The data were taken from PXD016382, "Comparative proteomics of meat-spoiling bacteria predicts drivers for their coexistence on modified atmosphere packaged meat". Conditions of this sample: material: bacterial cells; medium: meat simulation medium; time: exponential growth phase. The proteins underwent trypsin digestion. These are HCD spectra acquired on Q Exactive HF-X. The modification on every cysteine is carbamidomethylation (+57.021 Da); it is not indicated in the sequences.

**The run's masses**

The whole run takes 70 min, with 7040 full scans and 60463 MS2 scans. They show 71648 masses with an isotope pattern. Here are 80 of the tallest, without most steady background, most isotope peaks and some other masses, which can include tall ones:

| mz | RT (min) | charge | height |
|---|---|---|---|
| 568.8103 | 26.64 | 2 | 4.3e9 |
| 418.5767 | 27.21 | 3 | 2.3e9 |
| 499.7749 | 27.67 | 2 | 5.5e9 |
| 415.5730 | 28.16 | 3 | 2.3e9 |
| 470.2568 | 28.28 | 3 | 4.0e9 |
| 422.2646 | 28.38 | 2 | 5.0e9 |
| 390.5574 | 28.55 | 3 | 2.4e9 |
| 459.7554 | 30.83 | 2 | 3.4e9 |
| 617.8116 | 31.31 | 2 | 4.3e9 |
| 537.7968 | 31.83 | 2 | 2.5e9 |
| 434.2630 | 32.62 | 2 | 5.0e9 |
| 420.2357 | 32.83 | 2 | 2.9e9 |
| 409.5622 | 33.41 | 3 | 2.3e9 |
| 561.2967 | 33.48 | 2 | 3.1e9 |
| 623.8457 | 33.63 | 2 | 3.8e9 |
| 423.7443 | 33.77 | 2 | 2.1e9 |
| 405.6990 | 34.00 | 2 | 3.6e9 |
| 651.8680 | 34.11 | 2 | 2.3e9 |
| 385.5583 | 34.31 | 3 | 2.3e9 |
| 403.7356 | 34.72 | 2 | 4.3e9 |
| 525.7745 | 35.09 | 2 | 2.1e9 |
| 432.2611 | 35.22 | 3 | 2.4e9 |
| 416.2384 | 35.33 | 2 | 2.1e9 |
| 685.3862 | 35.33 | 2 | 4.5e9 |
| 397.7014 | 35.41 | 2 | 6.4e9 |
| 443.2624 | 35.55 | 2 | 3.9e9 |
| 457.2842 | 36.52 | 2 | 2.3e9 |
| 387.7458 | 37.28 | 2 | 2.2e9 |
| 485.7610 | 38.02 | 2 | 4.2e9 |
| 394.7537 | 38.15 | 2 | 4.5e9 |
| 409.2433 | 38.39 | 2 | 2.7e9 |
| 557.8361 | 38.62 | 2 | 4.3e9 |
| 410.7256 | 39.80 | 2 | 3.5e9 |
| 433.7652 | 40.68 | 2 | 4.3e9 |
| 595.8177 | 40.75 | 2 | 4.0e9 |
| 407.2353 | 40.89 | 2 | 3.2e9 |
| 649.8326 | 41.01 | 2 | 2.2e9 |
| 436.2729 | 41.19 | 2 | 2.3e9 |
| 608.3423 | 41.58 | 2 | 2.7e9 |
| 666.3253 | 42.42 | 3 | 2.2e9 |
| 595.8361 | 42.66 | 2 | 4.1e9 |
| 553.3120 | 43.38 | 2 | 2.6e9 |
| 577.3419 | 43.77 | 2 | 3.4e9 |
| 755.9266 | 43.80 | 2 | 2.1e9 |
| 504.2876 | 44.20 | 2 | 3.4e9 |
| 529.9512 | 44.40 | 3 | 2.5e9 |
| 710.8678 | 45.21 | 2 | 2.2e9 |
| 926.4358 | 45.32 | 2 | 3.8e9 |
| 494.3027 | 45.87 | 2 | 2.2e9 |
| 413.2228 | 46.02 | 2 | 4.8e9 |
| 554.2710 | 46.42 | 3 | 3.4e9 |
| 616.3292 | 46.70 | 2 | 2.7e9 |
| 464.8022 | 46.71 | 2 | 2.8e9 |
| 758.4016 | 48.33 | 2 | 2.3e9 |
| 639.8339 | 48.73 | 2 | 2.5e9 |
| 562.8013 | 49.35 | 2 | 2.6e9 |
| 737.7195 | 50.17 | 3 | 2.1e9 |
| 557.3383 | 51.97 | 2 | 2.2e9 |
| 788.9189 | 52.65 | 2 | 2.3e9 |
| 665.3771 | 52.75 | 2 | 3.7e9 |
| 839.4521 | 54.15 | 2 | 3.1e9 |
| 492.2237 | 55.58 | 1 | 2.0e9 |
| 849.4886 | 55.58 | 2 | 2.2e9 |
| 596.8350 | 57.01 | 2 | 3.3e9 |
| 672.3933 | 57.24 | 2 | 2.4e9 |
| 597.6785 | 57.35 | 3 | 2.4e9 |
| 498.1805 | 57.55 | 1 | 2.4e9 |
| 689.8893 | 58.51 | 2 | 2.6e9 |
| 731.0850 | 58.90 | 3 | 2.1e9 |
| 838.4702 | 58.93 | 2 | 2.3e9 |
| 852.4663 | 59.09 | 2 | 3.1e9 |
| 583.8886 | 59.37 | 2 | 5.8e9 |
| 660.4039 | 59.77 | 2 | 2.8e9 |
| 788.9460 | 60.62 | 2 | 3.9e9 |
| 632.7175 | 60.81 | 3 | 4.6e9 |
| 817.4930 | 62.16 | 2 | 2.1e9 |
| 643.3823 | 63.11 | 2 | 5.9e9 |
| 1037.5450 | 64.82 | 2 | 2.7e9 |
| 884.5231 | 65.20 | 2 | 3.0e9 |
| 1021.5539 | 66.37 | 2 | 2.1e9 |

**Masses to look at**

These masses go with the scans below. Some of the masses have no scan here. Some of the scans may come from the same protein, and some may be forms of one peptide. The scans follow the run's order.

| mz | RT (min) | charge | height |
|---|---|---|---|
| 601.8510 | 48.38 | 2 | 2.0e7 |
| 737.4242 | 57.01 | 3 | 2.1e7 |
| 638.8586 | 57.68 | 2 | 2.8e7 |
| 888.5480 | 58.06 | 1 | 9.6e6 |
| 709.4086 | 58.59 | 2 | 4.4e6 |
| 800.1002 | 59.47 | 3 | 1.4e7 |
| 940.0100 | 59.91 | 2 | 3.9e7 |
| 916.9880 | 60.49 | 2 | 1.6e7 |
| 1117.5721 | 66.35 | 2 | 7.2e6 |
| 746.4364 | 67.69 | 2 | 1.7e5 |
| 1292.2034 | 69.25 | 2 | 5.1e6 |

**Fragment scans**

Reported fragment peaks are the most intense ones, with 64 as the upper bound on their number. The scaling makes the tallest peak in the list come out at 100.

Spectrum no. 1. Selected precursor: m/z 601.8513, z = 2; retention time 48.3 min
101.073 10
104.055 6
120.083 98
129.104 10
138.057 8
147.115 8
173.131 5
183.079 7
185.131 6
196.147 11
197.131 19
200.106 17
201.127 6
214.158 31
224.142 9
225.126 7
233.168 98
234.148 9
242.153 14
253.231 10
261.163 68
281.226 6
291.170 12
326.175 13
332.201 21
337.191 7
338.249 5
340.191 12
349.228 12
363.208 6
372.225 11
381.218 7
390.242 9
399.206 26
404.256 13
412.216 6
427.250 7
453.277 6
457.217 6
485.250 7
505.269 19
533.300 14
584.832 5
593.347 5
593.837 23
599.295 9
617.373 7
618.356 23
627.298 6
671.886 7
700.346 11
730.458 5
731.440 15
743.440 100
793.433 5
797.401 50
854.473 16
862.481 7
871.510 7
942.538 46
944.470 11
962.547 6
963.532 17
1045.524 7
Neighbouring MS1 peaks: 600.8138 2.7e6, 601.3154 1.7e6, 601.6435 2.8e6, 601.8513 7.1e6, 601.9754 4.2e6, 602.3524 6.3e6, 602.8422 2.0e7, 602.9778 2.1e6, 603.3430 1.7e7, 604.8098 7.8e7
Peptide: FLAQPIELSGK
Confidence: confident, 99%
From: Primosomal protein DnaI (CNY62_08840, A0A1D2JZY9)
Assigned peaks: 101.073: Imm-Q, 120.083: Imm-F, 129.104: y1-H2O, 147.115: y1, 173.131: LS-CO internal, 185.131: LA internal, 200.106: AQ internal, 201.127: LS internal, 233.168: a2, 261.163: b2, 291.170: y3, 332.201: b3, 340.191: PIE internal, 372.225: y7(2+), 404.256: y4, 427.250: y8-H2O(2+), 453.277: PIEL internal, 533.300: y5, 743.440: y7, 854.473: y8-NH3, 942.538: y9
Further peaks fit a co-eluting peptide: QLGMTNLTFPTAEHSR (3+, m/z 601.64): 242.153: b2, 599.295: y5, 700.346: y6, 797.401: y7, 944.470: y8, 1045.524: y9

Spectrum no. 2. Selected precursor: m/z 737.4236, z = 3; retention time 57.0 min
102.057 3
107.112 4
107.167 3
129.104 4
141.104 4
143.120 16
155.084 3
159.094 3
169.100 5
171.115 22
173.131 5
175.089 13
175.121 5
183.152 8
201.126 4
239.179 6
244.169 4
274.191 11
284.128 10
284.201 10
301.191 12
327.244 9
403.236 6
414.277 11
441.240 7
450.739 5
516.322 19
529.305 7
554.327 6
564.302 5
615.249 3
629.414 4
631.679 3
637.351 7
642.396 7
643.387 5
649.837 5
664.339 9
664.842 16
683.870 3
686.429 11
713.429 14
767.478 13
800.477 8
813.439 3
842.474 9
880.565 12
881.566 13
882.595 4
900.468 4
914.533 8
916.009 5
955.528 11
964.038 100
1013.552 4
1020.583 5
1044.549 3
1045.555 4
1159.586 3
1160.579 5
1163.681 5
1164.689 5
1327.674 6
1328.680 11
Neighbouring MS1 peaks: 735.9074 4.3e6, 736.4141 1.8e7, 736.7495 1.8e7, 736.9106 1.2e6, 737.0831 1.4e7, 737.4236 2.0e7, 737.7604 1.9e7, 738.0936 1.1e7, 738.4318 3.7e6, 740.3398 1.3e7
Peptide: GLLPGYRPELSLNNGIIEVR
Confidence: probable, 90%
From: Primosomal protein DnaI (CNY62_08840, A0A1D2JZY9)
Assigned peaks: 102.057: Imm-E, 143.120: a2, 171.115: b2, 175.121: y1, 274.191: y2, 284.201: b3, 403.236: y3, 516.322: y4, 686.429: y6, 800.477: y7, 955.528: y17-NH3(2+), 964.038: y17(2+), 1020.583: y18(2+)

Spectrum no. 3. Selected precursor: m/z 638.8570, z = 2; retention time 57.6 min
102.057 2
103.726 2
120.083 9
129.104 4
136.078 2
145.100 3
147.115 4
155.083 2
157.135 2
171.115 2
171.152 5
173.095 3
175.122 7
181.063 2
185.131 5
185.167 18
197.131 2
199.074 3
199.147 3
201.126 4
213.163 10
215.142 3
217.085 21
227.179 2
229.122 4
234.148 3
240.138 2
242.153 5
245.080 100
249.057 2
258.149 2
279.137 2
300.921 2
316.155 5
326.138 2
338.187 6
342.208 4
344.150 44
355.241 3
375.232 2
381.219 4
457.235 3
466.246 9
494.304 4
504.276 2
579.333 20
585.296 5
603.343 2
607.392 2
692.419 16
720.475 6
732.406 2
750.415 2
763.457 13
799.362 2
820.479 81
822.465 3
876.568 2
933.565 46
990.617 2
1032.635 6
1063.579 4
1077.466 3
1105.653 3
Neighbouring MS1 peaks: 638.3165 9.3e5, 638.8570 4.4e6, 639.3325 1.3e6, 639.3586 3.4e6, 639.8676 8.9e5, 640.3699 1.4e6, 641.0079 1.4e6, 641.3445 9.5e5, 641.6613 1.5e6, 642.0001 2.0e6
Peptide: DEVLGAILQYR
Confidence: confident, 99%
From: Primosomal protein DnaI (CNY62_08840, A0A1D2JZY9)
Assigned peaks: 102.057: Imm-E, 136.078: Imm-Y, 157.135: AI-CO internal, 171.115: LG internal, 175.122: y1, 185.131: AI internal, 185.167: VL-CO internal, 201.126: EV-CO internal, 213.163: VL internal, 217.085: a2, 227.179: IL internal, 229.122: EV internal, 242.153: LQ internal, 245.080: b2, 316.155: a3, 326.138: b3-H2O, 338.187: y2, 342.208: EVL internal, 344.150: b3, 355.241: ILQ internal, 457.235: b4, 466.246: y3, 579.333: y4, 585.296: b6, 692.419: y5, 763.457: y6, 820.479: y7, 933.565: y8, 1032.635: y9
Further peaks fit a co-eluting peptide: ATDNGVLILFSK (2+, m/z 639.37): 147.115: y1, 173.095: b2, 234.148: y2, 381.219: y3, 494.304: y4, 607.392: y5, 720.475: y6, 876.568: y8, 990.617: y9

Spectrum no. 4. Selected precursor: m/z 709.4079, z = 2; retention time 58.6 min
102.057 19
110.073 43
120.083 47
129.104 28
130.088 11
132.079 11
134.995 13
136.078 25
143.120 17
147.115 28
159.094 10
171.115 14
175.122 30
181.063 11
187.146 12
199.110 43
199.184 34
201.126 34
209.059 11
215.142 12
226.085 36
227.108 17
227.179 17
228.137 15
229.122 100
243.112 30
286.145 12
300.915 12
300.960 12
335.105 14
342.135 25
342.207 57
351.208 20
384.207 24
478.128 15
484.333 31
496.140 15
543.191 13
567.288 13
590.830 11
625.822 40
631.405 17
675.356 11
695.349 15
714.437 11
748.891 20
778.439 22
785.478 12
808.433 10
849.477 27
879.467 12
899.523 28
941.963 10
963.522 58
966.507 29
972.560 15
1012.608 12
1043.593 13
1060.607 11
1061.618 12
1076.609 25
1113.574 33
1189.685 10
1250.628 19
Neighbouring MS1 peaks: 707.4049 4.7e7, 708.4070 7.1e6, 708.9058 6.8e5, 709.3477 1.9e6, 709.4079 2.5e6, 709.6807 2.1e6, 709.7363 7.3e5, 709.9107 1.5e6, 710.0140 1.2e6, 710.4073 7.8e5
Peptide: VELLNAM[Oxidation]FPLVR
Confidence: confident, 99%
From: Primosomal protein DnaI (CNY62_08840, A0A1D2JZY9)
Assigned peaks: 102.057: Imm-E, 120.083: Imm-F, 175.122: y1, 201.126: a2, 229.122: b2, 342.207: b3, 484.333: y4, 631.405: y5, 714.437: y6-CH4SO, 778.439: y6, 785.478: y7-CH4SO, 849.477: y7, 899.523: y8-CH4SO, 963.522: y8, 1012.608: y9-CH4SO, 1076.609: y9, 1189.685: y10
Further peaks fit a co-eluting peptide: ENGDDVFVHFSAIQSEGFK (3+, m/z 709.34): 147.115: y1, 351.208: y3, 567.288: y5, 695.349: y6, 808.433: y7, 879.467: y8, 966.507: y9, 1113.574: y10, 1250.628: y11

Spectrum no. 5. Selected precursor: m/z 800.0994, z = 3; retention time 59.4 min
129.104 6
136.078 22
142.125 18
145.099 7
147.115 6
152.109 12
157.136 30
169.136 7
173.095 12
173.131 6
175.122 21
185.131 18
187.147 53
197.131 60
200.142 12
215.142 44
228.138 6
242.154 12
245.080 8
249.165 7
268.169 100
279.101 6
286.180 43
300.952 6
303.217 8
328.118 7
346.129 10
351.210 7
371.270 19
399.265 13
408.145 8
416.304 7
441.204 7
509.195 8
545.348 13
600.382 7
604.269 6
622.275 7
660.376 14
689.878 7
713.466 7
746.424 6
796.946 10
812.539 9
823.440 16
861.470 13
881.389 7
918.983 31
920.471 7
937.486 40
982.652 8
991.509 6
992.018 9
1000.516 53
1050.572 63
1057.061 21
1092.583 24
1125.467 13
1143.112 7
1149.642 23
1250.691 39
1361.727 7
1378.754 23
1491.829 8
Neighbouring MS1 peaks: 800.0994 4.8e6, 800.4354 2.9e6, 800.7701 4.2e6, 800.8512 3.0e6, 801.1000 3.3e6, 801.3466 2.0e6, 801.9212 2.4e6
Peptide: LTALYDETLQTVLNYDEIKR
Confidence: confident, 99%
From: Primosomal protein DnaI (CNY62_08840, A0A1D2JZY9)
Assigned peaks: 136.078: Imm-Y, 145.099: TA-CO internal, 157.136: AL-CO internal, 173.095: TA internal, 175.122: y1, 185.131: AL internal, 187.147: a2, 197.131: b2-H2O, 200.142: y3-NH3(2+), 215.142: b2, 228.138: LN internal, 242.154: LQ internal, 245.080: DE internal, 268.169: b3-H2O, 279.101: YD internal, 286.180: b3, 303.217: y2, 328.118: DET-H2O internal, 346.129: DET internal, 371.270: a4, 399.265: b4, 408.145: YDE internal, 416.304: y3, 509.195: YDET internal, 545.348: y4, 660.376: y5, 689.878: y11(2+), 746.424: y12(2+), 796.946: y13(2+), 823.440: y6, 861.470: y14(2+), 918.983: y15(2+), 937.486: y7, 991.509: y16-H2O(2+), 992.018: y16-H2O(2+) isotope, 1000.516: y16(2+), 1050.572: y8, 1057.061: y17(2+), 1092.583: y18(2+), 1143.112: y19(2+), 1149.642: y9, 1250.691: y10, 1361.727: y11-NH3, 1378.754: y11, 1491.829: y12

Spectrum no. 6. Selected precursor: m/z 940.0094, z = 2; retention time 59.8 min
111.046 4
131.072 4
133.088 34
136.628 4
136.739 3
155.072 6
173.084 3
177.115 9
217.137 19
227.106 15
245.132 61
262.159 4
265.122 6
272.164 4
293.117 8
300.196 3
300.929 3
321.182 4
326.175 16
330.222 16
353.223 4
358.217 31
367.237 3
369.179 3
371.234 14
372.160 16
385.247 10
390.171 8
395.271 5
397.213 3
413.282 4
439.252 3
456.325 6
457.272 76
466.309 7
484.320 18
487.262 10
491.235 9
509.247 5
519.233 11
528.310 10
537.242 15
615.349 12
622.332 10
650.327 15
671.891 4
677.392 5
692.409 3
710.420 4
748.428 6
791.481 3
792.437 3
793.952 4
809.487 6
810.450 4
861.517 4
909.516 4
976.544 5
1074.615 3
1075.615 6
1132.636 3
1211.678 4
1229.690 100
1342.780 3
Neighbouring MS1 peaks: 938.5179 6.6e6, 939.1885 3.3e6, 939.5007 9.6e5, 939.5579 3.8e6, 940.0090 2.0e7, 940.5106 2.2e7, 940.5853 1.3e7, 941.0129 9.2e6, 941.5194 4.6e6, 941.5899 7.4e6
Peptide: EYPFIPGVDIAGTVVSSK
Confidence: confident, 99%
From: Putative quinone oxidoreductase (yhfP, A0A2X0QH43)
Assigned peaks: 265.122: a2, 293.117: b2, 300.196: TVV internal, 321.182: y3, 358.217: PFI internal, 367.237: IPGV internal, 369.179: PGVD internal, 372.160: b3-H2O, 390.171: b3, 509.247: a4, 519.233: b4-H2O, 537.242: b4, 615.349: y13(2+), 622.332: a5, 650.327: b5, 671.891: y14(2+), 677.392: y7, 748.428: y8, 793.952: y16(2+), 861.517: y9, 976.544: y10, 1075.615: y11, 1132.636: y12, 1211.678: y13-H2O, 1229.690: y13, 1342.780: y14

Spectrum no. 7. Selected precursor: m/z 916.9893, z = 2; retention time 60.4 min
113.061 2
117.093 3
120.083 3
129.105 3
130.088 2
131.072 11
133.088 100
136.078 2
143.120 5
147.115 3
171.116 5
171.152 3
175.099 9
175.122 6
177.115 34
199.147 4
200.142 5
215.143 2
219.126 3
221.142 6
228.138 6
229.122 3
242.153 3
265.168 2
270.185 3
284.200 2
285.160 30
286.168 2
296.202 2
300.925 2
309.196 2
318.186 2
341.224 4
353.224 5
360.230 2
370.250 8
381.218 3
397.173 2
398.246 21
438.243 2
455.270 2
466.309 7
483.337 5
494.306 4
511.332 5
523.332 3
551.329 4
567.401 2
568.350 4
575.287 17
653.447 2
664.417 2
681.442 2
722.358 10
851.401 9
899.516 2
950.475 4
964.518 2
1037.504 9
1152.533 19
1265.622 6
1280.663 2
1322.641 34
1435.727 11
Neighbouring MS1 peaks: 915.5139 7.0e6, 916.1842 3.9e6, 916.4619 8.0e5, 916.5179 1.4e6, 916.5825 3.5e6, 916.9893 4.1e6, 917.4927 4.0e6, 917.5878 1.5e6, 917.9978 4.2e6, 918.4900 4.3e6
Peptide: GINLLGIDSVEFPSTDR
Confidence: confident, 99%
From: Putative quinone oxidoreductase (yhfP, A0A2X0QH43)
Assigned peaks: 120.083: Imm-F, 143.120: a2, 171.116: b2, 175.122: y1, 200.142: IN-CO internal, 228.138: IN internal, 229.122: ID internal, 284.200: LLG internal, 285.160: b3, 341.224: INL internal, 370.250: a4, 381.218: b4-NH3, 398.246: b4, 483.337: a5, 494.306: b5-NH3, 511.332: b5, 551.329: b6-NH3, 568.350: b6, 575.287: y5, 653.447: a7, 664.417: b7-NH3, 681.442: b7, 722.358: y6, 851.401: y7, 950.475: y8, 1037.504: y9, 1152.533: y10, 1265.622: y11, 1322.641: y12, 1435.727: y13

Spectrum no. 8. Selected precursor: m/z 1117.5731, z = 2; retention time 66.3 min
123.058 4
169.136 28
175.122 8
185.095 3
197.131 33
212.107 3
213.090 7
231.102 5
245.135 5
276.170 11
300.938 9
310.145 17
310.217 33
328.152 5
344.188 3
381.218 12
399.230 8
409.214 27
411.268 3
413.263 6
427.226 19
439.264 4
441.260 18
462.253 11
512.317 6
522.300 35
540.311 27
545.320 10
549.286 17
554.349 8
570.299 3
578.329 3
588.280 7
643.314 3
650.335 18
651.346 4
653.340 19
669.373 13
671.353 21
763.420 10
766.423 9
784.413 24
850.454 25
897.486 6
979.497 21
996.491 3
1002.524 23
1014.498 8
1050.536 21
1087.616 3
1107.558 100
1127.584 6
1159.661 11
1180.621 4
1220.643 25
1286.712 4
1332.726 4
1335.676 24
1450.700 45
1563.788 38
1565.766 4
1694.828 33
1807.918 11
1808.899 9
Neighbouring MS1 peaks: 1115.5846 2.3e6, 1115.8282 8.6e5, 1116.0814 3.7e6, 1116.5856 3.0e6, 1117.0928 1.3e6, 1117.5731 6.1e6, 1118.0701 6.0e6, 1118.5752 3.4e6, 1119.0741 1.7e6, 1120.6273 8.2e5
Peptide: ETPVLMLDDIGAESLTSWTR
Confidence: confident, 99%
From: Primosomal protein DnaI (CNY62_08840, A0A1D2JZY9)
Assigned peaks: 169.136: PV-CO internal, 175.122: y1, 197.131: PV internal, 213.090: b2-H2O, 231.102: b2, 245.135: LM internal, 276.170: y2, 310.145: b3-H2O, 310.217: PVL internal, 328.152: b3, 399.230: a4, 409.214: b4-H2O, 411.268: TPVL internal, 427.226: b4, 441.260: PVLM internal, 462.253: y3, 512.317: a5, 522.300: b5-H2O, 540.311: b5, 549.286: y4, 554.349: PVLML internal, 650.335: y5, 653.340: b6-H2O, 669.373: PVLMLD internal, 671.353: b6, 763.420: y6, 766.423: b7-H2O, 850.454: y7, 979.497: y8, 996.491: b9-H2O, 1002.524: y18(2+), 1014.498: b9, 1050.536: y9, 1107.558: y10, 1127.584: b10, 1220.643: y11, 1335.676: y12, 1450.700: y13, 1563.788: y14, 1694.828: y15, 1807.918: y16

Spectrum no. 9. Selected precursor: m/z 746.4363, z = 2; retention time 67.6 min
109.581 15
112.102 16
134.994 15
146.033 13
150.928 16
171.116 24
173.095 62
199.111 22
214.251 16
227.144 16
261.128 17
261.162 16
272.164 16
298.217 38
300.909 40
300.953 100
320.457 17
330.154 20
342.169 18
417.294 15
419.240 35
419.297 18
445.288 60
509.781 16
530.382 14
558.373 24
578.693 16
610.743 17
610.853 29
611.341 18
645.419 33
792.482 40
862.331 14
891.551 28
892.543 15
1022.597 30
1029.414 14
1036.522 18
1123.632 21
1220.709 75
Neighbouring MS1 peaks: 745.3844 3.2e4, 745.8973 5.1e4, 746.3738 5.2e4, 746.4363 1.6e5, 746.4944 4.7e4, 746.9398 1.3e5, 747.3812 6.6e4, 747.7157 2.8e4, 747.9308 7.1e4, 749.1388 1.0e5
Peptide: TAVPTMVFPFILR
Confidence: confident, 99%
From: Putative quinone oxidoreductase (yhfP, A0A2X0QH43)
Assigned peaks: 173.095: b2, 272.164: b3, 330.154: PTM internal, 610.853: y10(2+), 645.419: y5, 792.482: y6, 891.551: y7, 1022.597: y8, 1123.632: y9, 1220.709: y10

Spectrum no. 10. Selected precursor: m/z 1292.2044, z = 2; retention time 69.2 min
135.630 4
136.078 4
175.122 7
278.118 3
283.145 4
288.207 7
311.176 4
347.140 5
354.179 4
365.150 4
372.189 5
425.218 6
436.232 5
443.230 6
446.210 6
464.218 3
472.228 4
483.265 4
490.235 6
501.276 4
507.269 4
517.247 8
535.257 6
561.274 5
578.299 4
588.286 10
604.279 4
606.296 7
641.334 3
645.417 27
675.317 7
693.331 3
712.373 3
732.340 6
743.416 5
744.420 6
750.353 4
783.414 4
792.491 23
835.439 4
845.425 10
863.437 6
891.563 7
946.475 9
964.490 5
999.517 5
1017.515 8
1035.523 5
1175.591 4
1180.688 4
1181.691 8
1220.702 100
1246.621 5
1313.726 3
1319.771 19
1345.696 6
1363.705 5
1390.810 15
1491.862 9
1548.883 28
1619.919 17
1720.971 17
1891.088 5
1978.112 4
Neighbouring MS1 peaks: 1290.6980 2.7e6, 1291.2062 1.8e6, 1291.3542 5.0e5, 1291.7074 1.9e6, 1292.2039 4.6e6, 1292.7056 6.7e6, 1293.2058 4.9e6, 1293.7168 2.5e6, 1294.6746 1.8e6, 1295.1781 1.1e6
Against scan 9, this peptide measures about 1091.54 Da heavier. The peaks in common include scan 9's y5, y6, y7 and y10. Shifted by that mass: scan 9's b3 to 1363.705 (b16 here).
Peptide: YGGSVAASGLTAGTAVPTMVFPFILR
Confidence: confident, 98%
From: Putative quinone oxidoreductase (yhfP, A0A2X0QH43)
Assigned peaks: 136.078: Imm-Y, 175.122: y1, 278.118: b3, 288.207: y2, 347.140: b4-H2O, 365.150: b4, 446.210: b5-H2O, 464.218: b5, 517.247: b6-H2O, 535.257: b6, 578.299: a7, 588.286: b7-H2O, 606.296: b7, 645.417: y5, 675.317: b8-H2O, 693.331: b8, 732.340: b9-H2O, 750.353: b9, 792.491: y6, 835.439: a10, 845.425: b10-H2O, 863.437: b10, 891.563: y7, 946.475: b11-H2O, 964.490: b11, 1017.515: b12-H2O, 1035.523: b12, 1175.591: b14-H2O, 1220.702: y10, 1246.621: b15-H2O, 1319.771: y11, 1345.696: b16-H2O, 1363.705: b16, 1390.810: y12, 1491.862: y13, 1548.883: y14, 1619.919: y15, 1720.971: y16, 1891.088: y18, 1978.112: y19

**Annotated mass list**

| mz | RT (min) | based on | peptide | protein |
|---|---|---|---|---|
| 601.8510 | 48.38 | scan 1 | FLAQPIELSGK | Primosomal protein DnaI (A0A1D2JZY9) |
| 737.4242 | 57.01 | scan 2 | GLLPGYRPELSLNNGIIEVR | Primosomal protein DnaI (A0A1D2JZY9) |
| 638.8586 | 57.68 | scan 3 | DEVLGAILQYR | Primosomal protein DnaI (A0A1D2JZY9) |
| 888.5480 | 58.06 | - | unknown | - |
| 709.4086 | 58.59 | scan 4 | VELLNAM[Oxidation]FPLVR | Primosomal protein DnaI (A0A1D2JZY9) |
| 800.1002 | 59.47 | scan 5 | LTALYDETLQTVLNYDEIKR | Primosomal protein DnaI (A0A1D2JZY9) |
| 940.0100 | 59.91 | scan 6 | EYPFIPGVDIAGTVVSSK | yhfP |
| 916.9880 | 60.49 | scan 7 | GINLLGIDSVEFPSTDR | yhfP |
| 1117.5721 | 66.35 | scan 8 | ETPVLMLDDIGAESLTSWTR | Primosomal protein DnaI (A0A1D2JZY9) |
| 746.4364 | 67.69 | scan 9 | TAVPTMVFPFILR | yhfP |
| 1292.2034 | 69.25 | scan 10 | YGGSVAASGLTAGTAVPTMVFPFILR | yhfP |

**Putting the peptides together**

- Scans 1, 2, 3, 4, 5 and 8: 6 peptides of Primosomal protein DnaI (CNY62_08840, A0A1D2JZY9). These scans cover residues 18-37, 73-92, 137-148, 219-249 and 293-303 of its 307 residues.
- Scans 6, 7, 9 and 10: 4 peptides of Putative quinone oxidoreductase (yhfP, A0A2X0QH43). These scans cover residues 60-77 and 239-281 of its 330 residues.